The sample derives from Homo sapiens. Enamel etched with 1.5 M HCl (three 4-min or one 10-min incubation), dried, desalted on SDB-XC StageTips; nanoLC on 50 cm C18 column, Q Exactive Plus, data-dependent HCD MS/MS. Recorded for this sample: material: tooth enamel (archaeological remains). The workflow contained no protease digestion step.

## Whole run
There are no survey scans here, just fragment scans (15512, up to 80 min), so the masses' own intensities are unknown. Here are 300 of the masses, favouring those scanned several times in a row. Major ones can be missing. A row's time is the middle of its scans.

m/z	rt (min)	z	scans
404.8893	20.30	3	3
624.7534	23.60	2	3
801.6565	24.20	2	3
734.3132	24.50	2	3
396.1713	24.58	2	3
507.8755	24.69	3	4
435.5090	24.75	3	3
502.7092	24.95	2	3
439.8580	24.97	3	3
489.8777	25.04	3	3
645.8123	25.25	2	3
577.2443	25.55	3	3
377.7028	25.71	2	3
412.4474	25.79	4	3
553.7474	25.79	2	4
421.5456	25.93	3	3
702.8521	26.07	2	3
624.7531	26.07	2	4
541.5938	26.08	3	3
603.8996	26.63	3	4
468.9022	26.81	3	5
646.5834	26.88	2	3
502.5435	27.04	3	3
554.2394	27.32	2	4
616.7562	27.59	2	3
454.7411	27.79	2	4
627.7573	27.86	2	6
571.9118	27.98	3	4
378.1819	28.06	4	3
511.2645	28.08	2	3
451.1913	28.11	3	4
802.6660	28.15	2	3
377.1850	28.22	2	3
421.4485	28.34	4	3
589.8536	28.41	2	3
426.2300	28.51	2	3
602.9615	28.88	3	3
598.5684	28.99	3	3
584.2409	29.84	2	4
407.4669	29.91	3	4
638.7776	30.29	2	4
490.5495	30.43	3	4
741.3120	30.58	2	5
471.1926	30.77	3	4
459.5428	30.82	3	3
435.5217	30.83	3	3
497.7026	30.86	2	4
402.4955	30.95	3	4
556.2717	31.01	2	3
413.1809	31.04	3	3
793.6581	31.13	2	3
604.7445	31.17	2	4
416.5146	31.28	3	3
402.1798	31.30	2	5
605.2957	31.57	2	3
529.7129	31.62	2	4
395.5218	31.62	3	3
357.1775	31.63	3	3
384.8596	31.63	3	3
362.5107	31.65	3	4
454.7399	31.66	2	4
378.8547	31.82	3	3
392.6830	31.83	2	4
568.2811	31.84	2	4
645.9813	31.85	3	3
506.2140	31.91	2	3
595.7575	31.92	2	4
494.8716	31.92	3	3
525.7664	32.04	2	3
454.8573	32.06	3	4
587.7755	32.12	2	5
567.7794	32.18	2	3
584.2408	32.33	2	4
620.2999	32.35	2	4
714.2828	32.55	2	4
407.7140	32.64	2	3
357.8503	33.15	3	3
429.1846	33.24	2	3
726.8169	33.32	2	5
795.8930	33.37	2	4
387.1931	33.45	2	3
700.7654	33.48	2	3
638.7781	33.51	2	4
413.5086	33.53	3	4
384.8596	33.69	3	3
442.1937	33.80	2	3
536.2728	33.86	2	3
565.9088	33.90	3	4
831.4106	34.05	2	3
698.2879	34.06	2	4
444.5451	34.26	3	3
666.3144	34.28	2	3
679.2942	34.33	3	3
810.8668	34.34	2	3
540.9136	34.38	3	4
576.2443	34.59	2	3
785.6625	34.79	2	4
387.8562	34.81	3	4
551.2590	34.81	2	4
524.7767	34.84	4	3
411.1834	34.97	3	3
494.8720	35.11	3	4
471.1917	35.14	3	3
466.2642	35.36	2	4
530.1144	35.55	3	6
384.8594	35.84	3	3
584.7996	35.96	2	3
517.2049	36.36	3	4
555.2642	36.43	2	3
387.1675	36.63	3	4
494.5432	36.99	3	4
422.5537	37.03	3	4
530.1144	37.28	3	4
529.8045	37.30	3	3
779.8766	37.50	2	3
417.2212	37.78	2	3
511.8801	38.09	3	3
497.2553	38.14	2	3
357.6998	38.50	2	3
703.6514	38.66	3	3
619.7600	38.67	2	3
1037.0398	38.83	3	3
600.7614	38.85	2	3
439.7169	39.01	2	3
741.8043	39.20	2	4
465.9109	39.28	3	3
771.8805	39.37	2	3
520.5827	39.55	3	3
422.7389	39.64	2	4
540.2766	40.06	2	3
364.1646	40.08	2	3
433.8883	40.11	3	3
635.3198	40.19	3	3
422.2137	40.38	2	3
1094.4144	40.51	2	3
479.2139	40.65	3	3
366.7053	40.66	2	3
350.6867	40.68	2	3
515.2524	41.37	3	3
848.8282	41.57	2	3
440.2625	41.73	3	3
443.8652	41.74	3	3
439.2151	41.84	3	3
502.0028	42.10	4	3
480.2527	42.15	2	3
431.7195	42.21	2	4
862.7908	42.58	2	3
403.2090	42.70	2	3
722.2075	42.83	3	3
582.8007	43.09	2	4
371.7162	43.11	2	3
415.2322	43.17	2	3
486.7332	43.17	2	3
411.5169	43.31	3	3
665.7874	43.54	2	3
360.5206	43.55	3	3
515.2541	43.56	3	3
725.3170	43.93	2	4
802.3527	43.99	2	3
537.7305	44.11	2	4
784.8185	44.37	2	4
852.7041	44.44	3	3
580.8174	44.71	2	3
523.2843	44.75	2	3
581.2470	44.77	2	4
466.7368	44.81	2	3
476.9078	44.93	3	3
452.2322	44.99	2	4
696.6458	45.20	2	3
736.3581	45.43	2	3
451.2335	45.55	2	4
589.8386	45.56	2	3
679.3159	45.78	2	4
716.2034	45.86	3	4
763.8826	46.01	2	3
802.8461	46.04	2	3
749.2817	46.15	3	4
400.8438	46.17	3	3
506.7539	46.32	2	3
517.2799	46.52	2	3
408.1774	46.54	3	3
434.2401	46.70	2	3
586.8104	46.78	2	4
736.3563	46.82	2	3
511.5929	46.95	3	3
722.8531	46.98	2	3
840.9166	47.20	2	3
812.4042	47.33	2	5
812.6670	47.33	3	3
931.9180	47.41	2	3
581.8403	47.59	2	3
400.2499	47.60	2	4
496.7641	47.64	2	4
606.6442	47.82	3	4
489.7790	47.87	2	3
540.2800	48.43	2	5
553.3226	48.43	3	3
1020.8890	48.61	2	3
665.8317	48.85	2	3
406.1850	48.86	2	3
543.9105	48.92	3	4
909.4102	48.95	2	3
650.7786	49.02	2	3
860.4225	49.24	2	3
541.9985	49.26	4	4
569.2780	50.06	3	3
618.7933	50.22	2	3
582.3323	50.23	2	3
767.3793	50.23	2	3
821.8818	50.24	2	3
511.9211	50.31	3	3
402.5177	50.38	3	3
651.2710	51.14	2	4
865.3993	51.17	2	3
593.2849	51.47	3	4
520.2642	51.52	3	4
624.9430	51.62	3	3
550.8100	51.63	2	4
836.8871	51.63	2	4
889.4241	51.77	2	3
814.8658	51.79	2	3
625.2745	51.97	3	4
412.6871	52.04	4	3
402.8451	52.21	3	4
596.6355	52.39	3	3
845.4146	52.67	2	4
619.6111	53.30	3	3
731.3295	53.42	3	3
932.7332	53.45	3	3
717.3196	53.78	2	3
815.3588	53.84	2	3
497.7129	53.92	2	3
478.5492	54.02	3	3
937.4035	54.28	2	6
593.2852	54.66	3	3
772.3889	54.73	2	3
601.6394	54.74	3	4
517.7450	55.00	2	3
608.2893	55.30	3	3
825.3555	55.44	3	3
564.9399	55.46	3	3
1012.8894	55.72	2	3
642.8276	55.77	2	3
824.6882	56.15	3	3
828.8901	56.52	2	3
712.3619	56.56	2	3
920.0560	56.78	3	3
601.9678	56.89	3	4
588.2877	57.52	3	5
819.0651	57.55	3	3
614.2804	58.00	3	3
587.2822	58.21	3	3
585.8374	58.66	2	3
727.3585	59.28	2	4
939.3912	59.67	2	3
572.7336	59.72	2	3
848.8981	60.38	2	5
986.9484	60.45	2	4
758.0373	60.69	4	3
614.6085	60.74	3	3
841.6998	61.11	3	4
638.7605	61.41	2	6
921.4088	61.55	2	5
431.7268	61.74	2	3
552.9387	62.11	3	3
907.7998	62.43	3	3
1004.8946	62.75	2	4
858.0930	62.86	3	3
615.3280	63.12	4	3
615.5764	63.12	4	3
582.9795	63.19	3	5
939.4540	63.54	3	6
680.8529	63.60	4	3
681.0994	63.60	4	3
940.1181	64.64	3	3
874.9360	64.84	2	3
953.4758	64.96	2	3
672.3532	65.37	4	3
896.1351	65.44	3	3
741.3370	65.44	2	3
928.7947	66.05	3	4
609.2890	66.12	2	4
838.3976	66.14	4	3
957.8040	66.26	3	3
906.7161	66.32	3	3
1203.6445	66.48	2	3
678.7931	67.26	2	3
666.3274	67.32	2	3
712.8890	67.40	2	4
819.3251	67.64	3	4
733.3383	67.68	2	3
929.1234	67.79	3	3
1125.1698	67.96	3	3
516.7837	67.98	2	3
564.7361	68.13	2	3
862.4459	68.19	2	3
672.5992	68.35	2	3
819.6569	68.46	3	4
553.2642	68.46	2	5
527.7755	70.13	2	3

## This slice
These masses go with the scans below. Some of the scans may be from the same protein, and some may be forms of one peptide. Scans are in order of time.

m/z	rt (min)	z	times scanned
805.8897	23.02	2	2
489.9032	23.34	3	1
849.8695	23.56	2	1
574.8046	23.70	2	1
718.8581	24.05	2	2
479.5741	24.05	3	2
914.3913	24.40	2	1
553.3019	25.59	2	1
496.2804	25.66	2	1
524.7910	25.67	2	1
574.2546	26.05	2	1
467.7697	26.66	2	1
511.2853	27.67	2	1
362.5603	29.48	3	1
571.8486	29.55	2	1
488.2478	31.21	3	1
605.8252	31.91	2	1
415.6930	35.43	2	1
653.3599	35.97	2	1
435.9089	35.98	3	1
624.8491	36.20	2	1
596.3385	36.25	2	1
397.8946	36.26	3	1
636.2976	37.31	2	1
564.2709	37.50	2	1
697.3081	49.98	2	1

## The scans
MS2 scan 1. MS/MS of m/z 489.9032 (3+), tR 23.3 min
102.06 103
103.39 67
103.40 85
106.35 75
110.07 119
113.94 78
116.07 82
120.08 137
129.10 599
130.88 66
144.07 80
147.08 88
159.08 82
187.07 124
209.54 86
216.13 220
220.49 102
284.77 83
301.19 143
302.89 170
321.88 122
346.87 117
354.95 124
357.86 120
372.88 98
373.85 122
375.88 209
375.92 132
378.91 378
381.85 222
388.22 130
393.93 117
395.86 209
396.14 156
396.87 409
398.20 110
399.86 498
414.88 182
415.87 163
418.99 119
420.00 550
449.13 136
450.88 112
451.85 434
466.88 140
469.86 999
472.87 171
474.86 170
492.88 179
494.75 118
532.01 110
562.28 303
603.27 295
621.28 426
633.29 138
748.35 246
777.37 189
Marked peaks: 116.07 = y1 +P, 301.19 = y3 +KG, 388.22 = y4 +S, 562.28 = y6 +SS, 748.35 = y8 +GE, 216.13 = b2 +KS, 621.28 = b7, 777.37 = b9 +VG, 603.27 = b7-H2O, 102.06 = imm. E
Likeliest peptide: KSSSSGSVGESSSKGP, probability 99%
Protein: Keratin, type I cytoskeletal 10 (KRT10, P13645) (or a close relative), a common contaminant

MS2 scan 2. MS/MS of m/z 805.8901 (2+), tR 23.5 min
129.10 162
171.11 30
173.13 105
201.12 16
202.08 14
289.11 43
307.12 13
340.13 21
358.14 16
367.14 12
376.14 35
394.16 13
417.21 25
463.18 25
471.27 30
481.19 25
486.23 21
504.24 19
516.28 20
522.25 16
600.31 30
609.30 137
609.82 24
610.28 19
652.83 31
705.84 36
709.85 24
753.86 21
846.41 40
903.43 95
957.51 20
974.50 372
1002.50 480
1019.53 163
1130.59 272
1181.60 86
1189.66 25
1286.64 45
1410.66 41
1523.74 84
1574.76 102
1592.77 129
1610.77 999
Marked peaks: 307.12 = y4, 394.16 = y5 +S, 481.19 = y6 +S, 1410.66 = y17, 705.84 = y17^2+, 1523.74 = y18 +I, 201.12 = b2 +SI, 471.27 = b5 +GGR, 846.41 = b10, 903.43 = b11 +G, 1002.50 = b12 +V, 1130.59 = b13 +K, 652.83 = b15^2+ +SS, 709.85 = b17^2+ +GG, 289.11 = y4-H2O, 376.14 = y5-H2O, 463.18 = y6-H2O, 753.86 = y18-NH3^2+, 600.31 = b14-H2O^2+, 1286.64 = b15-H2O, 173.13 = a2, 974.50 = a12, 1610.77 = precursor, 202.08 = int(SGG)
Likeliest peptide: SIGGRGSSSGGVKSSGGSS, probability 99%
Protein: Keratin, type II cytoskeletal 1 (KRT1, P04264) (or a close relative), a common contaminant

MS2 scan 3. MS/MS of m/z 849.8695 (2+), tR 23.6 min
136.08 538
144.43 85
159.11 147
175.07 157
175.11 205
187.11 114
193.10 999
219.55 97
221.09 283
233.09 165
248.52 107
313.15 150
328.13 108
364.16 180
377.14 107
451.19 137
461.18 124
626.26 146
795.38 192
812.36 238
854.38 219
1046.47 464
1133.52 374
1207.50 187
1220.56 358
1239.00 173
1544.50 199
Marked peaks: 175.11 = y2 +VG, 795.38 = y9, 1046.47 = y12 +GGH, 1133.52 = y13 +S, 1220.56 = y14 +S, 221.09 = b2 +GY, 812.36 = b19^2+, 461.18 = b6-H2O, 193.10 = a2, 159.11 = int(SV-CO), 175.07 = int(SS), 187.11 = int(SV), 136.08 = imm. Y
Likeliest peptide: GYGGGSSSGGHKSSSSGSVG, probability 90%
Protein: Keratin, type I cytoskeletal 10 (KRT10, P13645) (or a close relative), a common contaminant

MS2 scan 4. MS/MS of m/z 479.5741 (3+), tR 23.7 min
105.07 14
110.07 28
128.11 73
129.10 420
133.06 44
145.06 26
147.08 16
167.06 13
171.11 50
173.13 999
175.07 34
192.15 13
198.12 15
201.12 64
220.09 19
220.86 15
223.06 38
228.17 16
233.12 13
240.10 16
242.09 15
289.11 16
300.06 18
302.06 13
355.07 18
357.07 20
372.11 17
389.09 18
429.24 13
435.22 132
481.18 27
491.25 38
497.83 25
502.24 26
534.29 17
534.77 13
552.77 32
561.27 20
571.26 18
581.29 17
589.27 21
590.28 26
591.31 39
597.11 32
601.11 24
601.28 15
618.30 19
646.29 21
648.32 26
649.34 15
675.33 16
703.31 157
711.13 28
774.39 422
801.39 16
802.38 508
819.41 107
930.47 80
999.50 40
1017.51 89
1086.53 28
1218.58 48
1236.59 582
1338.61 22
Relative to scan 2, the neutral mass is about 174.07 Da lighter. Recurring here: that scan's b2. Shifted by that mass: that scan's y4 to 133.06 (y2 here), y5 to 220.09 (y3 here), y17 to 1236.59 (y15 here).
Marked peaks: 133.06 = y2 +GG, 220.09 = y3 +S, 435.22 = y5 +KS, 534.29 = y6 +V, 591.31 = y7 +G, 648.32 = y8 +G, 590.28 = y14^2+, 1236.59 = y15 +G, 201.12 = b2 +SI, 289.11 = y4-H2O, 552.77 = y13-H2O^2+, 581.29 = y14-H2O^2+, 1218.58 = y15-H2O, 173.13 = a2, 145.06 = int(GS), 147.08 = int(SS-CO), 171.11 = int(IG), 175.07 = int(SS), 228.17 = int(VK)
Likeliest peptide: SIGGRGSSSGGVKSSGG, probability 99%
Protein: Keratin, type II cytoskeletal 1 (KRT1, P04264) (or a close relative), a common contaminant

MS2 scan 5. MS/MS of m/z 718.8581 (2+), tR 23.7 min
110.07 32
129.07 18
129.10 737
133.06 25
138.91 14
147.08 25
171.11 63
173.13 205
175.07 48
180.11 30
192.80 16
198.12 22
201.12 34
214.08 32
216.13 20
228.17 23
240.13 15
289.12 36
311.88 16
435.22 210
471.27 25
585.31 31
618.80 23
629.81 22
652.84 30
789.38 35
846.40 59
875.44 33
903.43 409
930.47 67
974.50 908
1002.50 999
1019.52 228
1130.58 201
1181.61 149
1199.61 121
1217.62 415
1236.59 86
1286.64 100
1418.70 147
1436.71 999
The same neutral mass as scan 4, in a different charge state and at about the same time. The peaks in common include that scan's b2, y2, y5 and y15.
Marked peaks: 133.06 = y2 +GG, 435.22 = y5 +KSS, 1236.59 = y15, 618.80 = y15^2+, 201.12 = b2 +SI, 471.27 = b5 +GGR, 789.38 = b9, 846.40 = b10 +G, 903.43 = b11 +G, 1002.50 = b12 +V, 1130.58 = b13 +K, 1217.62 = b14 +S, 652.84 = b15^2+ +S, 289.12 = y4-H2O, 240.13 = b3-H2O, 1199.61 = b14-H2O, 1286.64 = b15-H2O, 173.13 = a2, 875.44 = a11, 974.50 = a12, 1436.71 = precursor, 147.08 = int(SS-CO), 171.11 = int(IG), 175.07 = int(SS), 198.12 = int(KS-H2O), 216.13 = int(KS), 228.17 = int(VK)
Likeliest peptide: SIGGRGSSSGGVKSSGG, probability 99%
Protein: Keratin, type II cytoskeletal 1 (KRT1, P04264) (or a close relative), a common contaminant

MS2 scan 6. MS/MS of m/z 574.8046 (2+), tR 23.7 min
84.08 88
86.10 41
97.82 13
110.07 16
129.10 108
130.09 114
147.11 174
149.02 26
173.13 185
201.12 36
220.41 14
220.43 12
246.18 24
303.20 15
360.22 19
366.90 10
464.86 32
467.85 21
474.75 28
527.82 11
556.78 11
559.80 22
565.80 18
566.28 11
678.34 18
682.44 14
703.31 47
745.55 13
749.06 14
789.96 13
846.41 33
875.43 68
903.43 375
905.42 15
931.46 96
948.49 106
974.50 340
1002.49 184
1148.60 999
Compared with scan 4, this peptide measures about 288.11 Da lighter. Shared peaks include that scan's b2. Moved by the same mass: scan 4's y5 to 147.11 (y1 here), y6 to 246.18 (y2 here), y7 to 303.20 (y3 here), y8 to 360.22 (y4 here), y15 to 948.49 (y11 here).
Marked peaks: 147.11 = y1 +K, 246.18 = y2 +V, 303.20 = y3 +G, 360.22 = y4 +G, 678.34 = y8, 948.49 = y11 +GGR, 474.75 = y11^2+, 201.12 = b2 +SI, 846.41 = b10, 903.43 = b11 +G, 1002.49 = b12 +V, 129.10 = y1-H2O, 130.09 = y1-NH3, 931.46 = y11-NH3, 173.13 = a2, 875.43 = a11, 974.50 = a12, 565.80 = precursor-H2O^2+, 1148.60 = precursor, 84.08 = imm. K-NH3, 86.10 = imm. L/I
Likeliest peptide: SIGGRGSSSGGVK, probability 99%
Protein: Keratin, type II cytoskeletal 1 (KRT1, P04264) (or a close relative), a common contaminant

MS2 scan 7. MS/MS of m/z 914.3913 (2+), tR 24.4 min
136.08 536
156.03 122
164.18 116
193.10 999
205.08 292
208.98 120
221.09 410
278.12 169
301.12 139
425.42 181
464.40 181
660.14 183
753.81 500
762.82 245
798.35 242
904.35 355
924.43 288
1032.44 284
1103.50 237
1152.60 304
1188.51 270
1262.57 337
Against scan 3, the neutral mass is about 129.04 Da heavier. Recurring here: scan 3's b2. Moved by the same mass: that scan's y9 to 924.43 (y10 here), y13 to 1262.57 (y14 here).
Marked peaks: 205.08 = y2 +GE, 924.43 = y10, 1262.57 = y14, 221.09 = b2 +GY, 278.12 = b3 +G, 904.35 = b11, 1032.44 = b12 +K, 762.82 = b18^2+, 1188.51 = b14-H2O, 753.81 = b18-H2O^2+, 193.10 = a2, 136.08 = imm. Y
Likeliest peptide: GYGGGSSSGGHKSSSSGSVGE, probability 90%
Protein: Keratin, type I cytoskeletal 10 (KRT10, P13645) (or a close relative), a common contaminant

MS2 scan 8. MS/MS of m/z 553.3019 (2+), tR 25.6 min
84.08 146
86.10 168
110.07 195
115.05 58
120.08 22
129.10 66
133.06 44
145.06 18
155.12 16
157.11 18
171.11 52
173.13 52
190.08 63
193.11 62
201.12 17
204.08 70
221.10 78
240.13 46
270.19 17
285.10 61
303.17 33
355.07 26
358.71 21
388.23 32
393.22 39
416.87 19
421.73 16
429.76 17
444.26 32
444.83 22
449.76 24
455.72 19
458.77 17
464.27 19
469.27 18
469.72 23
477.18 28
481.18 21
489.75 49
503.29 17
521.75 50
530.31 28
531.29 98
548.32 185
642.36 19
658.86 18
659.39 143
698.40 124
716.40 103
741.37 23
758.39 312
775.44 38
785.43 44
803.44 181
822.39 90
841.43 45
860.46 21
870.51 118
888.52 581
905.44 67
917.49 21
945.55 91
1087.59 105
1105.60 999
Marked peaks: 133.06 = y2 +GG, 190.08 = y3 +G, 303.17 = y4 +L, 270.19 = b2 +RI, 444.26 = b4 +SS, 531.29 = b5 +S, 659.39 = b6 +K, 716.40 = b7 +G, 358.71 = b7^2+, 803.44 = b8 +S, 458.77 = b9^2+ +L, 115.05 = y2-H2O, 642.36 = b6-NH3, 698.40 = b7-H2O, 785.43 = b8-H2O, 393.22 = b8-H2O^2+, 449.76 = b9-H2O^2+, 503.29 = a5, 1105.60 = precursor, 84.08 = imm. K-NH3, 86.10 = imm. L/I
Likeliest peptide: RISSSKGSLGGG, probability 99%
Protein: Keratin, type I cytoskeletal 10 (KRT10, P13645) (or a close relative), a common contaminant

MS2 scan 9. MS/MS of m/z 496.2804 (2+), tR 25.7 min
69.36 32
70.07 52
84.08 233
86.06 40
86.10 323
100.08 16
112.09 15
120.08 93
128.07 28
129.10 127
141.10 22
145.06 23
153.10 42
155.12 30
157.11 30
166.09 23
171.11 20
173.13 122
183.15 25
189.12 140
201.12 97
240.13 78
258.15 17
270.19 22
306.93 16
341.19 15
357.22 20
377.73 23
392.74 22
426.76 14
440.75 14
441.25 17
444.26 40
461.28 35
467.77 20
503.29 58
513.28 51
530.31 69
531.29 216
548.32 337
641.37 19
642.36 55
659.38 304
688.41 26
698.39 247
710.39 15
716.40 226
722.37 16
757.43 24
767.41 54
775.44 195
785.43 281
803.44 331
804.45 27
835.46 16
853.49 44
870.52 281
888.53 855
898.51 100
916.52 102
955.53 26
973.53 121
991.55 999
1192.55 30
Relative to scan 8, this peptide measures about 114.04 Da lighter. Recurring here: scan 8's b2, b4, b5, b6, b7 and b8. Shifted by that mass: that scan's y4 to 189.12 (y2 here).
Marked peaks: 189.12 = y2 +LG, 461.28 = y5 +KGS, 722.37 = y8 +SSS, 835.46 = y9 +I, 270.19 = b2 +RI, 357.22 = b3 +S, 444.26 = b4 +S, 531.29 = b5 +S, 659.38 = b6 +K, 716.40 = b7 +G, 803.44 = b8 +S, 916.52 = b9 +L, 171.11 = y2-H2O, 258.15 = y3-H2O, 513.28 = b5-H2O, 641.37 = b6-H2O, 642.36 = b6-NH3, 698.39 = b7-H2O, 785.43 = b8-H2O, 898.51 = b9-H2O, 503.29 = a5, 688.41 = a7, 775.44 = a8, 888.53 = a9, 991.55 = precursor, 84.08 = imm. K-NH3, 86.10 = imm. L/I, 112.09 = imm. R-NH3
Likeliest peptide: RISSSKGSLG, probability 99%
Protein: Keratin, type I cytoskeletal 10 (KRT10, P13645) (or a close relative), a common contaminant

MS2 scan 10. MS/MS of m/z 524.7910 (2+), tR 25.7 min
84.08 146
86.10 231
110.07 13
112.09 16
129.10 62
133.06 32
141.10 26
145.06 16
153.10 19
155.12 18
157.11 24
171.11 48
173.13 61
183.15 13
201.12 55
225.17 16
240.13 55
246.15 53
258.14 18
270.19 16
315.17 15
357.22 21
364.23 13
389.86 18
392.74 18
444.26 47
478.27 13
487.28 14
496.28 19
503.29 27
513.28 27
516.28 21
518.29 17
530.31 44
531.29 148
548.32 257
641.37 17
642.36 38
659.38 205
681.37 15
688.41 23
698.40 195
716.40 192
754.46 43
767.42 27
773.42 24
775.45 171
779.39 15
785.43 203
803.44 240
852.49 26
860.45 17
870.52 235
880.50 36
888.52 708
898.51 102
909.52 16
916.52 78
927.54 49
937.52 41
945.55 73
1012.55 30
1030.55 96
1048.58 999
Relative to scan 9, the neutral mass is about 57.02 Da heavier. Shared peaks include that scan's b2, b3, b4, b5, b6, b7, b8 and b9. Shifted by that mass: that scan's y2 to 246.15 (y3 here), y5 to 518.29 (y6 here), y8 to 779.39 (y9 here).
Marked peaks: 133.06 = y2 +GG, 246.15 = y3 +L, 518.29 = y6 +KGS, 779.39 = y9 +SSS, 270.19 = b2 +RI, 357.22 = b3 +S, 444.26 = b4 +S, 531.29 = b5 +S, 659.38 = b6 +K, 716.40 = b7 +G, 803.44 = b8 +S, 916.52 = b9 +L, 487.28 = b10^2+ +G, 315.17 = y4-H2O, 513.28 = b5-H2O, 641.37 = b6-H2O, 642.36 = b6-NH3, 698.40 = b7-H2O, 785.43 = b8-H2O, 898.51 = b9-H2O, 478.27 = b10-H2O^2+, 503.29 = a5, 688.41 = a7, 775.45 = a8, 888.52 = a9, 516.28 = precursor-NH3^2+, 1048.58 = precursor, 240.13 = int(GSL-H2O), 258.14 = int(GSL), 84.08 = imm. K-NH3, 86.10 = imm. L/I, 112.09 = imm. R-NH3
Likeliest peptide: RISSSKGSLGG, probability 99%
Protein: Keratin, type I cytoskeletal 10 (KRT10, P13645) (or a close relative), a common contaminant

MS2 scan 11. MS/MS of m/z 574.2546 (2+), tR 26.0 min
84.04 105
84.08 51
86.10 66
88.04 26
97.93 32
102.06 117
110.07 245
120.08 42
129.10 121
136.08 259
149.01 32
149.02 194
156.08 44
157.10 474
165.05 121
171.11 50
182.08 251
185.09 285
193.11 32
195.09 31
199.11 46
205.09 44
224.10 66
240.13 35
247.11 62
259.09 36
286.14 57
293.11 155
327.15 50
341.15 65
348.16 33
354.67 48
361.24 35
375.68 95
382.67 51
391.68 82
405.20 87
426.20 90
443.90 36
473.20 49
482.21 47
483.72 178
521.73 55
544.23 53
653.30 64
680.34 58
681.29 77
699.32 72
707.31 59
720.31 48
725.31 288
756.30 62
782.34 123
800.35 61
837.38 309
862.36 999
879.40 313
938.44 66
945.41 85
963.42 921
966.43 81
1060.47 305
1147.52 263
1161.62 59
Marked peaks: 182.08 = y1 +Y, 725.31 = y5, 862.36 = y6 +H, 963.42 = y7 +T, 482.21 = y7^2+, 1060.47 = y8 +P, 185.09 = b2 +SP, 286.14 = b3 +T, 354.67 = b6^2+ +HRE, 837.38 = b7 +E, 966.43 = b8 +E, 483.72 = b8^2+, 293.11 = y2-H2O, 707.31 = y5-H2O, 945.41 = y7-H2O, 473.20 = y7-H2O^2+, 521.73 = y8-H2O^2+, 157.10 = a2, 171.11 = int(PT-CO), 199.11 = int(PT), 259.09 = int(EE), 544.23 = int(REEE), 84.04 = imm. E-H2O, 102.06 = imm. E, 110.07 = imm. H, 136.08 = imm. Y
Likeliest peptide: SPTHREEEY, probability 99%
Protein: Filaggrin (FLG, P20930), a common contaminant

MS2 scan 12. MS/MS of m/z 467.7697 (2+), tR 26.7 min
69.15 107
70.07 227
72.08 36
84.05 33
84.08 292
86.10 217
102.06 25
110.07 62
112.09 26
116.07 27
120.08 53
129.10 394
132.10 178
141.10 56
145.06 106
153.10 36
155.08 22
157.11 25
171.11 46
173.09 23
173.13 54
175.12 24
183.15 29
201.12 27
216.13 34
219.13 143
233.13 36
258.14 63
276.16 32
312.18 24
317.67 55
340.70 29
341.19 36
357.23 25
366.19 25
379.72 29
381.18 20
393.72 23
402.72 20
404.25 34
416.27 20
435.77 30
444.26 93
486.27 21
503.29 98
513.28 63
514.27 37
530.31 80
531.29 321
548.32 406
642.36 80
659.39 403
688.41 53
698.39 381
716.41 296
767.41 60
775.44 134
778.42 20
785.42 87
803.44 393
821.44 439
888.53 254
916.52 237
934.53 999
Against scan 9, this peptide measures about 57.02 Da lighter. Recurring here: scan 9's b3, b4, b5, b6, b7 and b8. Moved by the same mass: scan 9's y2 to 132.10 (y1 here), y5 to 404.25 (y4 here).
Marked peaks: 132.10 = y1 +L, 219.13 = y2 +S, 276.16 = y3 +G, 404.25 = y4 +K, 357.23 = b3 +RIS, 444.26 = b4 +S, 531.29 = b5 +S, 659.39 = b6 +K, 716.41 = b7 +G, 803.44 = b8 +S, 201.12 = y2-H2O, 258.14 = y3-H2O, 513.28 = b5-H2O, 514.27 = b5-NH3, 642.36 = b6-NH3, 698.39 = b7-H2O, 785.42 = b8-H2O, 416.27 = a4, 503.29 = a5, 688.41 = a7, 775.44 = a8, 934.53 = precursor, 84.08 = imm. K-NH3, 86.10 = imm. L/I, 112.09 = imm. R-NH3
Likeliest peptide: RISSSKGSL, probability 99%
Protein: Keratin, type I cytoskeletal 10 (KRT10, P13645) (or a close relative), a common contaminant

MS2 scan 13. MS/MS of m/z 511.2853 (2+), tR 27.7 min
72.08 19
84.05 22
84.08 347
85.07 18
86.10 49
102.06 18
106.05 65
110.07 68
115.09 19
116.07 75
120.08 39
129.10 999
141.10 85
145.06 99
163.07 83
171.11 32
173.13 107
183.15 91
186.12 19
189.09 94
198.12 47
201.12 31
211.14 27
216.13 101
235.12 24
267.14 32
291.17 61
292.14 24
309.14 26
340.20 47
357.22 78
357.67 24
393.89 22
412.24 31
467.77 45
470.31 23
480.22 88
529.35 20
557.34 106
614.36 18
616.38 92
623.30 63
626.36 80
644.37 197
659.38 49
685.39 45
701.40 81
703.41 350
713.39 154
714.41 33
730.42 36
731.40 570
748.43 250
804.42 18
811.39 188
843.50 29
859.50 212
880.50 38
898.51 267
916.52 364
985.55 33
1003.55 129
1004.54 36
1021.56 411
Marked peaks: 106.05 = y1 +S, 163.07 = y2 +G, 291.17 = y3 +K, 467.77 = y9^2+, 201.12 = b2 +SL, 357.22 = b3 +R, 470.31 = b4 +I, 557.34 = b5 +S, 644.37 = b6 +S, 731.40 = b7 +S, 859.50 = b8 +K, 916.52 = b9 +G, 145.06 = y2-H2O, 804.42 = y8-NH3, 340.20 = b3-NH3, 626.36 = b6-H2O, 713.39 = b7-H2O, 898.51 = b9-H2O, 173.13 = a2, 529.35 = a5, 616.38 = a6, 703.41 = a7, 1021.56 = precursor, 84.08 = imm. K-NH3, 86.10 = imm. L/I
Likeliest peptide: SLRISSSKGS, probability 99%
Protein: Keratin, type I cytoskeletal 10 (KRT10, P13645) (or a close relative), a common contaminant

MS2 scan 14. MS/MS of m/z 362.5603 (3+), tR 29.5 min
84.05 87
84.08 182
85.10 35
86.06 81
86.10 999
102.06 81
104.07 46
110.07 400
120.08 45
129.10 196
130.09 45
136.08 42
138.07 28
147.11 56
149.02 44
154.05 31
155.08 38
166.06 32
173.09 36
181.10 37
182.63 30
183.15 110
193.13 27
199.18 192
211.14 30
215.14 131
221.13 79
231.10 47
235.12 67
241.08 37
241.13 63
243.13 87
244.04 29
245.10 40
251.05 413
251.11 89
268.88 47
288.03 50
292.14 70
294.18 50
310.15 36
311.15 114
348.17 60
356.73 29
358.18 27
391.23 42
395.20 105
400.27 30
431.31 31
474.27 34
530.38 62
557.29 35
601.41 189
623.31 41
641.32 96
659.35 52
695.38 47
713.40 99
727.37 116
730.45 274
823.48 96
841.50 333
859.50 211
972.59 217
Marked peaks: 147.11 = y1 +K, 431.31 = y3 +RK, 530.38 = y4 +V, 601.41 = y5 +A, 730.45 = y6 +E, 859.50 = y7 +E, 972.59 = y8 +L, 129.10 = y1-H2O, 130.09 = y1-NH3, 356.73 = y6-H2O^2+, 199.18 = a2, 84.05 = imm. E-H2O, 84.08 = imm. K-NH3, 86.10 = imm. L/I, 102.06 = imm. E
Likeliest peptide: LLEEAVRKK, probability 99%
Protein: Lipolysis-stimulated lipoprotein receptor (LSR, Q86X29)

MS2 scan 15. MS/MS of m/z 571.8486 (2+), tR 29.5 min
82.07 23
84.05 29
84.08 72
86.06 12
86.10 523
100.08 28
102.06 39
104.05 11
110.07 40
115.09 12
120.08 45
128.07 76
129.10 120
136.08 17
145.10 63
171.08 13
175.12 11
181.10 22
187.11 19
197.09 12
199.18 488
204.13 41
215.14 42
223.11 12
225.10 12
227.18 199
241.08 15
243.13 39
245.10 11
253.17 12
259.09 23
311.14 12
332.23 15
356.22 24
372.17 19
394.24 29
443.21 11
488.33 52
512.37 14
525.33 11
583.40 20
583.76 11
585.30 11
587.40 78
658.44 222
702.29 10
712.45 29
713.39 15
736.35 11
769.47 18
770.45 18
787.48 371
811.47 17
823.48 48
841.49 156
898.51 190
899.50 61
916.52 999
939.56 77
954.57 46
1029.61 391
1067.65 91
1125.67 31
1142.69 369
Against scan 14, the neutral mass is about 57.02 Da heavier. Moved by the same mass: scan 14's y1 to 204.13 (y2 here), y3 to 488.33 (y4 here), y4 to 587.40 (y5 here), y5 to 658.44 (y6 here), y6 to 787.48 (y7 here).
Marked peaks: 204.13 = y2 +KG, 332.23 = y3 +K, 488.33 = y4 +R, 587.40 = y5 +V, 658.44 = y6 +A, 787.48 = y7 +E, 394.24 = y7^2+, 916.52 = y8 +E, 1029.61 = y9 +L, 227.18 = b2 +LL, 356.22 = b3 +E, 811.47 = b7, 939.56 = b8 +K, 1067.65 = b9 +K, 187.11 = y2-NH3, 769.47 = y7-H2O, 770.45 = y7-NH3, 898.51 = y8-H2O, 899.50 = y8-NH3, 525.33 = b9-H2O^2+, 199.18 = a2, 1142.69 = precursor, 215.14 = int(LE-CO), 241.08 = int(EE-H2O), 243.13 = int(LE), 259.09 = int(EE), 372.17 = int(LEE), 443.21 = int(LEEA), 512.37 = int(VRKK), 84.05 = imm. E-H2O, 84.08 = imm. K-NH3, 86.10 = imm. L/I, 102.06 = imm. E
Likeliest peptide: LLEEAVRKKG, probability 99%
Protein: Lipolysis-stimulated lipoprotein receptor (LSR, Q86X29)

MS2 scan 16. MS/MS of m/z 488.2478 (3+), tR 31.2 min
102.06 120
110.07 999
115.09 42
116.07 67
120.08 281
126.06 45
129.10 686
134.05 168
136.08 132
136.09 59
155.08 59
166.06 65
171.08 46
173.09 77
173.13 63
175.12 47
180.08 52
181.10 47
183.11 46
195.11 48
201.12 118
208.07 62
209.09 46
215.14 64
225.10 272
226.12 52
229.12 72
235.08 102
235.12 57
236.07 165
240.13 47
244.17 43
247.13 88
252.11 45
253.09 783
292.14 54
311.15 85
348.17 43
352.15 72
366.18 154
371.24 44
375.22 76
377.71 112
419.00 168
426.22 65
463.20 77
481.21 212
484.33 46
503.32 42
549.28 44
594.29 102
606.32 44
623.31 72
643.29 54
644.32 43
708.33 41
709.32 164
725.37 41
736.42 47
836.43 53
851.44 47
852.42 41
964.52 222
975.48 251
Marked peaks: 134.05 = y1 +D, 247.13 = y2 +I, 375.22 = y3 +K, 503.32 = y4 +K, 377.71 = y6^2+ +HN, 549.28 = y9^2+ +DID, 253.09 = b2 +DH, 366.18 = b3 +L, 481.21 = b4 +D, 594.29 = b5 +I, 709.32 = b6 +D, 229.12 = y2-H2O, 736.42 = y6-H2O, 851.44 = y7-H2O, 852.42 = y7-NH3, 426.22 = y7-H2O^2+, 964.52 = y8-H2O, 235.08 = b2-H2O, 348.17 = b3-H2O, 463.20 = b4-H2O, 225.10 = a2, 252.11 = int(HN), 371.24 = int(NKK), 110.07 = imm. H
Likeliest peptide: DHLDIDHNKKID, probability 99%
Protein: Filaggrin (FLG, P20930), a common contaminant

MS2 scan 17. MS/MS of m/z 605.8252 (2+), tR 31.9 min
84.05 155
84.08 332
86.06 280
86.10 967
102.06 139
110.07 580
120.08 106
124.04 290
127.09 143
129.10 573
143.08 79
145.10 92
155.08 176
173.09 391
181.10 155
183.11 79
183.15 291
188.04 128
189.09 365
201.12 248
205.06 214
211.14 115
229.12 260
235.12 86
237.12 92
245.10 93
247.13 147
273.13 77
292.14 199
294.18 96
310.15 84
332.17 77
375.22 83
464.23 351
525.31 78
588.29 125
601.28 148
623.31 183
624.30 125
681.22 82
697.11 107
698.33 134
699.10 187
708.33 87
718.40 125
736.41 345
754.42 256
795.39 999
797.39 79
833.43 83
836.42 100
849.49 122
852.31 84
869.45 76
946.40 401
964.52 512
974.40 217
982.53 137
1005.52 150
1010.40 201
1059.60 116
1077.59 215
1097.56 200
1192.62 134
Relative to scan 16, the neutral mass is about 252.09 Da lighter. The peaks in common include that scan's y2 and y3. Moved by the same mass: scan 16's b4 to 229.12 (b2 here).
Marked peaks: 247.13 = y2 +ID, 375.22 = y3 +K, 754.42 = y6 +HNK, 869.45 = y7 +D, 982.53 = y8 +I, 1097.56 = y9 +D, 229.12 = b2 +LD, 708.33 = b6, 836.42 = b7 +K, 964.52 = b8 +K, 1077.59 = b9 +I, 736.41 = y6-H2O, 1059.60 = b9-H2O, 201.12 = a2, 84.08 = imm. K-NH3, 86.10 = imm. L/I, 110.07 = imm. H
Likeliest peptide: LDIDHNKKID, probability 99%
Protein: Filaggrin (FLG, P20930), a common contaminant

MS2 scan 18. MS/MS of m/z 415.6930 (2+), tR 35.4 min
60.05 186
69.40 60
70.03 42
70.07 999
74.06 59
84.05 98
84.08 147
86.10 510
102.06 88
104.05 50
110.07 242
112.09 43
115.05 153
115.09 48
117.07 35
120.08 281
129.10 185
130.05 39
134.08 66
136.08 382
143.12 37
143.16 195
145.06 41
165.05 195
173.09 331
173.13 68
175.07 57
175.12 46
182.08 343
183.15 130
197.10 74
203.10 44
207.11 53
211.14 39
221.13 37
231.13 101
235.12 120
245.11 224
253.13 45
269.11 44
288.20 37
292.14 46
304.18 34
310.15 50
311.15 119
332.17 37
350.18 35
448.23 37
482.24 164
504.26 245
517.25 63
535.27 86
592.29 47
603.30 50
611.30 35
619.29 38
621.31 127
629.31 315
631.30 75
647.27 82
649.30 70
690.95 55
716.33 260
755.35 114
Marked peaks: 182.08 = y1 +Y, 269.11 = y2 +S, 482.24 = y4 +RG, 629.31 = y5 +F, 716.33 = y6 +S, 115.05 = b2 +GG, 253.13 = b5^2+ +SFR, 649.30 = b7 +GS, 611.30 = y5-H2O, 755.35 = y7-H2O, 631.30 = b7-H2O, 621.31 = a7, 448.23 = int(GSFR), 60.05 = imm. S, 112.09 = imm. R-NH3, 120.08 = imm. F, 136.08 = imm. Y
Likeliest peptide: GGSFRGSY, probability 95%
Protein: Keratin, type I cytoskeletal 10 (KRT10, P13645) (or a close relative), a common contaminant

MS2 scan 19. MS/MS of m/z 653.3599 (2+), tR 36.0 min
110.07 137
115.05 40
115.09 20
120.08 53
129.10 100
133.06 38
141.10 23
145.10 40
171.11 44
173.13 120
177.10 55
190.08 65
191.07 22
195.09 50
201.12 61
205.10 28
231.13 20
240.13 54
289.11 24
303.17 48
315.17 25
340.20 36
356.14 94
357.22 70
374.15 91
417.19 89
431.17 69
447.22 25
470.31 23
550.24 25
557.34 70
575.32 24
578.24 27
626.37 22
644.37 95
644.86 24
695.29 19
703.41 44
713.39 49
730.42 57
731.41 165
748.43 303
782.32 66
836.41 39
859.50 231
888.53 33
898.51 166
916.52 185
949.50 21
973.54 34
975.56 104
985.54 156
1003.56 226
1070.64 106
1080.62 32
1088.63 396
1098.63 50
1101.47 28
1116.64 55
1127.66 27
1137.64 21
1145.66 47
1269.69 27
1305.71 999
Relative to scan 8, the neutral mass is about 200.12 Da heavier. The peaks in common include scan 8's y2, y3 and y4. Moved by the same mass: scan 8's b2 to 470.31 (b4 here), b5 to 731.41 (b7 here), b6 to 859.50 (b8 here), b7 to 916.52 (b9 here), b8 to 1003.56 (b10 here).
Marked peaks: 133.06 = y2 +GG, 190.08 = y3 +G, 303.17 = y4 +L, 447.22 = y6 +GS, 575.32 = y7 +K, 836.41 = y10 +SSS, 949.50 = y11 +I, 201.12 = b2 +SL, 357.22 = b3 +R, 470.31 = b4 +I, 557.34 = b5 +S, 731.41 = b7 +SS, 859.50 = b8 +K, 916.52 = b9 +G, 1003.56 = b10 +S, 1116.64 = b11 +L, 115.05 = y2-H2O, 340.20 = b3-NH3, 626.37 = b6-H2O, 713.39 = b7-H2O, 898.51 = b9-H2O, 985.54 = b10-H2O, 1098.63 = b11-H2O, 173.13 = a2, 703.41 = a7, 888.53 = a9, 975.56 = a10, 1305.71 = precursor, 315.17 = int(GSLG)
Likeliest peptide: SLRISSSKGSLGGG, probability 99%
Protein: Keratin, type I cytoskeletal 10 (KRT10, P13645) (or a close relative), a common contaminant

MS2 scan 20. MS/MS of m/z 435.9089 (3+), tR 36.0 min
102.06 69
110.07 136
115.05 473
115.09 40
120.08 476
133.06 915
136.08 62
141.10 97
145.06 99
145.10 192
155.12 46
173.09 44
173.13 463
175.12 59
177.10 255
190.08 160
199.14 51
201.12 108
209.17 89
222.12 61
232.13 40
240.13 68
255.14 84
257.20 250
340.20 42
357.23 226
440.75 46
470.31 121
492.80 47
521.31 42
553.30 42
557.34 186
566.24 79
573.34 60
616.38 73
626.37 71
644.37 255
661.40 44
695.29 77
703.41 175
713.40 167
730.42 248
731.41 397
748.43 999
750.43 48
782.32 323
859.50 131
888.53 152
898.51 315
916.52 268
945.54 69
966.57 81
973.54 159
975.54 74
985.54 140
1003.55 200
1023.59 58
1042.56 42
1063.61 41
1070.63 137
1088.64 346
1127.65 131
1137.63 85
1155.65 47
The same neutral mass as scan 19, in a different charge state and at about the same time. Recurring here: scan 19's b4, b5, b7, b8, b9, b10, y2 and y3.
Marked peaks: 133.06 = y2 +GG, 190.08 = y3 +G, 553.30 = y12^2+, 201.12 = b2 +SL, 357.23 = b3 +R, 470.31 = b4 +I, 557.34 = b5 +S, 644.37 = b6 +S, 731.41 = b7 +S, 859.50 = b8 +K, 916.52 = b9 +G, 1003.55 = b10 +S, 115.05 = y2-H2O, 340.20 = b3-NH3, 626.37 = b6-H2O, 713.40 = b7-H2O, 898.51 = b9-H2O, 985.54 = b10-H2O, 1155.65 = b12-H2O, 173.13 = a2, 616.38 = a6, 703.41 = a7, 888.53 = a9, 145.06 = int(GS)
Likeliest peptide: SLRISSSKGSLGGG, probability 99%
Protein: Keratin, type I cytoskeletal 10 (KRT10, P13645) (or a close relative), a common contaminant

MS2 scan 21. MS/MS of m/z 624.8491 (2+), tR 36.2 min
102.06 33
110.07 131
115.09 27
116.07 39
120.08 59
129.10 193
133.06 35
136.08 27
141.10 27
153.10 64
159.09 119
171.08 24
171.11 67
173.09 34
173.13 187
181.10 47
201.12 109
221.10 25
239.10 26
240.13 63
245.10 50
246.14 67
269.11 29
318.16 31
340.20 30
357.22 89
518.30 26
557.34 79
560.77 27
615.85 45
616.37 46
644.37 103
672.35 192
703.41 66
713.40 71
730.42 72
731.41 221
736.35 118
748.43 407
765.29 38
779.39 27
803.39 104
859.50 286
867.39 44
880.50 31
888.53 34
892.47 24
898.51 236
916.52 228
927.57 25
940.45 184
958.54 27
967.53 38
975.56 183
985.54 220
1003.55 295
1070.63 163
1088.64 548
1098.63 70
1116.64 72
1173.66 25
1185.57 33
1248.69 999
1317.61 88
Relative to scan 20, the neutral mass is about 57.02 Da lighter. Shared peaks include that scan's b3, b5, b6, b7, b8, b9, b10 and y2.
Marked peaks: 133.06 = y2 +GG, 246.14 = y3 +L, 518.30 = y6 +KGS, 779.39 = y9 +SSS, 892.47 = y10 +I, 201.12 = b2 +SL, 357.22 = b3 +R, 557.34 = b5 +IS, 644.37 = b6 +S, 731.41 = b7 +S, 859.50 = b8 +K, 916.52 = b9 +G, 1003.55 = b10 +S, 1116.64 = b11 +L, 1173.66 = b12 +G, 340.20 = b3-NH3, 713.40 = b7-H2O, 898.51 = b9-H2O, 985.54 = b10-H2O, 1098.63 = b11-H2O, 173.13 = a2, 616.37 = a6, 703.41 = a7, 975.56 = a10, 1088.64 = a11, 615.85 = precursor-H2O^2+, 1248.69 = precursor
Likeliest peptide: SLRISSSKGSLGG, probability 99%
Protein: Keratin, type I cytoskeletal 10 (KRT10, P13645) (or a close relative), a common contaminant

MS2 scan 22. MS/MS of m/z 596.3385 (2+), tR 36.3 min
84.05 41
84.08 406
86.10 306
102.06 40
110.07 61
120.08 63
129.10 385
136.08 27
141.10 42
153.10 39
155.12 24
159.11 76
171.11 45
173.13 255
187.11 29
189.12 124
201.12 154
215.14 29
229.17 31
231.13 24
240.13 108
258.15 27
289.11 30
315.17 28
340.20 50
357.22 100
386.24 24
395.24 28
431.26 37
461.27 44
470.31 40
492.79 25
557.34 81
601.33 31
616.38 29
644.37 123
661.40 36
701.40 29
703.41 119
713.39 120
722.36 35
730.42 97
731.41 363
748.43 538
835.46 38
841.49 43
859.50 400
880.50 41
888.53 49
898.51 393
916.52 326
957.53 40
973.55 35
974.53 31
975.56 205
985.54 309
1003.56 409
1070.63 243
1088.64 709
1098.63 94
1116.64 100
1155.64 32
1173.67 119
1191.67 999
Against scan 21, this peptide measures about 57.02 Da lighter. Shared peaks include that scan's b3, b5, b6, b7, b8, b9, b10 and b11. Moved by the same mass: that scan's y3 to 189.12 (y2 here), y6 to 461.27 (y5 here), y9 to 722.36 (y8 here), y10 to 835.46 (y9 here).
Marked peaks: 189.12 = y2 +LG, 461.27 = y5 +KGS, 722.36 = y8 +SSS, 835.46 = y9 +I, 201.12 = b2 +SL, 357.22 = b3 +R, 470.31 = b4 +I, 557.34 = b5 +S, 644.37 = b6 +S, 731.41 = b7 +S, 859.50 = b8 +K, 916.52 = b9 +G, 1003.56 = b10 +S, 1116.64 = b11 +L, 171.11 = y2-H2O, 258.15 = y3-H2O, 315.17 = y4-H2O, 973.55 = y10-H2O, 974.53 = y10-NH3, 340.20 = b3-NH3, 713.39 = b7-H2O, 841.49 = b8-H2O, 898.51 = b9-H2O, 985.54 = b10-H2O, 1098.63 = b11-H2O, 173.13 = a2, 616.38 = a6, 703.41 = a7, 888.53 = a9, 975.56 = a10, 1088.64 = a11, 1191.67 = precursor, 386.24 = int(KGSL), 84.08 = imm. K-NH3, 86.10 = imm. L/I
Likeliest peptide: SLRISSSKGSLG, probability 99%
Protein: Keratin, type I cytoskeletal 10 (KRT10, P13645) (or a close relative), a common contaminant

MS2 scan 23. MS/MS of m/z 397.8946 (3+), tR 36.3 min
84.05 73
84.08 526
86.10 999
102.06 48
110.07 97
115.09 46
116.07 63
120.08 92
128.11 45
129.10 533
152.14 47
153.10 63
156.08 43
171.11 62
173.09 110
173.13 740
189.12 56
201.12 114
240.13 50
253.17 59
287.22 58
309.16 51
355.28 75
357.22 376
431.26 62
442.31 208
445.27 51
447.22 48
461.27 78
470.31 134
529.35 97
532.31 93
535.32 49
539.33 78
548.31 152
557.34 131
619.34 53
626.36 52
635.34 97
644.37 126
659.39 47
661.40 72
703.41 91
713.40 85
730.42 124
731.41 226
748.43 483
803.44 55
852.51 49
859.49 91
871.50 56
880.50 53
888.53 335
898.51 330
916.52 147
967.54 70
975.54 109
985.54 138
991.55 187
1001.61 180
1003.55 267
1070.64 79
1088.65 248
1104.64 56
The same neutral mass as scan 22, at another charge and at about the same time. The peaks in common include scan 22's b5, b6, b7, b8, b9, b10, y2 and y5.
Marked peaks: 189.12 = y2 +LG, 461.27 = y5 +KGS, 548.31 = y6 +S, 635.34 = y7 +S, 991.55 = y10 +RIS, 1104.64 = y11 +L, 201.12 = b2 +SL, 357.22 = b3 +R, 470.31 = b4 +I, 557.34 = b5 +S, 644.37 = b6 +S, 731.41 = b7 +S, 859.49 = b8 +K, 916.52 = b9 +G, 1003.55 = b10 +S, 171.11 = y2-H2O, 539.33 = b5-H2O, 626.36 = b6-H2O, 713.40 = b7-H2O, 898.51 = b9-H2O, 985.54 = b10-H2O, 173.13 = a2, 442.31 = a4, 529.35 = a5, 703.41 = a7, 888.53 = a9, 84.08 = imm. K-NH3, 86.10 = imm. L/I
Likeliest peptide: SLRISSSKGSLG, probability 99%
Protein: Keratin, type I cytoskeletal 10 (KRT10, P13645) (or a close relative), a common contaminant

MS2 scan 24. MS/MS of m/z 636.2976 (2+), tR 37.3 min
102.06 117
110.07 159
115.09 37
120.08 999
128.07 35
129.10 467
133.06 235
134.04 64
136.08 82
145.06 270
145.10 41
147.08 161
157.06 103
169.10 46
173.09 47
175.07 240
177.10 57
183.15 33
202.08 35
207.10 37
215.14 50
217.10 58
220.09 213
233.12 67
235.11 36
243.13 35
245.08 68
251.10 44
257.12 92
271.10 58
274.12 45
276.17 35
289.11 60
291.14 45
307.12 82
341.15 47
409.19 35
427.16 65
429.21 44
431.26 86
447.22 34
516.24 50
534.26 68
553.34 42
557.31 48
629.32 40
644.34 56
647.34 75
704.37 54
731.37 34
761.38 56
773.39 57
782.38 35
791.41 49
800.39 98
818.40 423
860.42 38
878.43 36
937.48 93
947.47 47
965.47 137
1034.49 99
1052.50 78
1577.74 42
Marked peaks: 133.06 = y2 +GG, 220.09 = y3 +S, 307.12 = y4 +S, 175.07 = b2 +SS, 447.22 = b5 +SKG, 534.26 = b6 +S, 647.34 = b7 +L, 704.37 = b8 +G, 761.38 = b9 +G, 818.40 = b10 +G, 965.47 = b11 +F, 1052.50 = b12 +S, 202.08 = y3-H2O, 289.11 = y4-H2O, 157.06 = b2-H2O, 429.21 = b5-H2O, 516.24 = b6-H2O, 629.32 = b7-H2O, 800.39 = b10-H2O, 947.47 = b11-H2O, 1034.49 = b12-H2O, 147.08 = a2, 937.48 = a11, 145.06 = int(GS), 217.10 = int(FS-H2O), 235.11 = int(FS), 120.08 = imm. F
Likeliest peptide: SSSKGSLGGGFSSGG, probability 99%
Protein: Keratin, type I cytoskeletal 10 (KRT10, P13645) (or a close relative), a common contaminant

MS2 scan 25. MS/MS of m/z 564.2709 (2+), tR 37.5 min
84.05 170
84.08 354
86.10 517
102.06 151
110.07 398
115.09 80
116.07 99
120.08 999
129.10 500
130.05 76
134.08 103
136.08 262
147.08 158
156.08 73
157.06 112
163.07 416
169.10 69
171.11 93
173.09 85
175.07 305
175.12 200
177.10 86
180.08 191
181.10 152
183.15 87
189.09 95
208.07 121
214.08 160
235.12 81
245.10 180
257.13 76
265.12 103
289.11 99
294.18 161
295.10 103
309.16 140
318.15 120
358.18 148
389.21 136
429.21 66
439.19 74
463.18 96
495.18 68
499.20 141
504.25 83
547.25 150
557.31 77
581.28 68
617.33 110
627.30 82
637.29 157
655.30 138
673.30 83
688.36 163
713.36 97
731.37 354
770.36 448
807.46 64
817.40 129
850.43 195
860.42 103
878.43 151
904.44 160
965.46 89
Against scan 24, this peptide measures about 144.05 Da lighter. Shared peaks include scan 24's b2. Shifted by that mass: scan 24's b9 to 617.33 (b7 here), y4 to 163.07 (y2 here).
Marked peaks: 163.07 = y2 +SG, 175.07 = b2 +SS, 617.33 = b7, 731.37 = b9 +GG, 878.43 = b10 +F, 965.46 = b11 +S, 157.06 = b2-H2O, 429.21 = b5-H2O, 713.36 = b9-H2O, 860.42 = b10-H2O, 147.08 = a2, 84.08 = imm. K-NH3, 86.10 = imm. L/I, 120.08 = imm. F
Likeliest peptide: SSKGSLGGGFSSG, probability 90%
Protein: Keratin, type I cytoskeletal 10 (KRT10, P13645) (or a close relative), a common contaminant

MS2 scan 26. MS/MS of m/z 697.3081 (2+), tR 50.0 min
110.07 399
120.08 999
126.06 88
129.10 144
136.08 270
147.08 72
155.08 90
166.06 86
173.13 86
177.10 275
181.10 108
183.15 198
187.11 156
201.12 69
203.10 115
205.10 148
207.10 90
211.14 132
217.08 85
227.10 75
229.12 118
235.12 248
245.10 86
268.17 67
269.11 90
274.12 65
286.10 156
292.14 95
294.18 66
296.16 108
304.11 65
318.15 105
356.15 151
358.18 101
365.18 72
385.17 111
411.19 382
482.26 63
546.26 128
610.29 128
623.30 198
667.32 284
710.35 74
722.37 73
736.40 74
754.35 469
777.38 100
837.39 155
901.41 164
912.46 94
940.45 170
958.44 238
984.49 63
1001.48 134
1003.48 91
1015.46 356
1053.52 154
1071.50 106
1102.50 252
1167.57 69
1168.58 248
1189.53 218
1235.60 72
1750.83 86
Marked peaks: 610.29 = y6, 667.32 = y7 +G, 754.35 = y8 +S, 901.41 = y9 +F, 958.44 = y10 +G, 1015.46 = y11 +G, 1102.50 = y12 +S, 1189.53 = y13 +S, 205.10 = b2 +GF, 274.12 = b3-H2O, 177.10 = a2, 120.08 = imm. F
Likeliest peptide: GFSSGGFSGGSFSRG, probability 99%
Protein: Keratin, type I cytoskeletal 10 (KRT10, P13645) (or a close relative), a common contaminant

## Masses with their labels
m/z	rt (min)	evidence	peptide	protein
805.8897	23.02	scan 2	SIGGRGSSSGGVKSSGGSS	KRT1 (or a close relative), a contaminant
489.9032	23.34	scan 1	KSSSSGSVGESSSKGP	KRT10 (or a close relative), a contaminant
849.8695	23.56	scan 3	GYGGGSSSGGHKSSSSGSVG	KRT10 (or a close relative), a contaminant
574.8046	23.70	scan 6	SIGGRGSSSGGVK	KRT1 (or a close relative), a contaminant
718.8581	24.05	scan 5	SIGGRGSSSGGVKSSGG	KRT1 (or a close relative), a contaminant
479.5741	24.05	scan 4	SIGGRGSSSGGVKSSGG	KRT1 (or a close relative), a contaminant
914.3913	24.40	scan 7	GYGGGSSSGGHKSSSSGSVGE	KRT10 (or a close relative), a contaminant
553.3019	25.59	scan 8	RISSSKGSLGGG	KRT10 (or a close relative), a contaminant
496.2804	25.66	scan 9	RISSSKGSLG	KRT10 (or a close relative), a contaminant
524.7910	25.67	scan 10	RISSSKGSLGG	KRT10 (or a close relative), a contaminant
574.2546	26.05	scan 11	SPTHREEEY	FLG, a contaminant
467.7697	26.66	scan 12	RISSSKGSL	KRT10 (or a close relative), a contaminant
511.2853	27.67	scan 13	SLRISSSKGS	KRT10 (or a close relative), a contaminant
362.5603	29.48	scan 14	LLEEAVRKK	LSR
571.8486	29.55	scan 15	LLEEAVRKKG	LSR
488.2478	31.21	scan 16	DHLDIDHNKKID	FLG, a contaminant
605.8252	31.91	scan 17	LDIDHNKKID	FLG, a contaminant
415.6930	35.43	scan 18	GGSFRGSY	KRT10 (or a close relative), a contaminant
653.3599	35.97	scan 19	SLRISSSKGSLGGG	KRT10 (or a close relative), a contaminant
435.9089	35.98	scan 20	SLRISSSKGSLGGG	KRT10 (or a close relative), a contaminant
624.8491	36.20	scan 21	SLRISSSKGSLGG	KRT10 (or a close relative), a contaminant
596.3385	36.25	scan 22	SLRISSSKGSLG	KRT10 (or a close relative), a contaminant
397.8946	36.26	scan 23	SLRISSSKGSLG	KRT10 (or a close relative), a contaminant
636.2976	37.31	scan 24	SSSKGSLGGGFSSGG	KRT10 (or a close relative), a contaminant
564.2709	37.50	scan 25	SSKGSLGGGFSSG	KRT10 (or a close relative), a contaminant
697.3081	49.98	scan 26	GFSSGGFSGGSFSRG	KRT10 (or a close relative), a contaminant

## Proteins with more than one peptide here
- Scans 1, 3, 7, 8, 9, 10, 12, 13, 18, 19, 20, 21, 22, 23, 24, 25 and 26: 15 peptides of Keratin, type I cytoskeletal 10 (KRT10, P13645), a common contaminant. These scans cover residues 33-60, 82-89 and 556-582 of its 584 residues.
- Scans 2, 4, 5 and 6: 3 peptides of Keratin, type II cytoskeletal 1 (KRT1, P04264), a common contaminant. These scans cover residues 612-630 of its 644 residues.
- Scans 11, 16 and 17: 3 peptides of Filaggrin (FLG, P20930), a common contaminant. These scans cover residues 59-70 and 165-173 of its 4061 residues.
- Scans 14 and 15: 2 peptides of Lipolysis-stimulated lipoprotein receptor (LSR, Q86X29). These scans cover residues 590-599 of its 649 residues.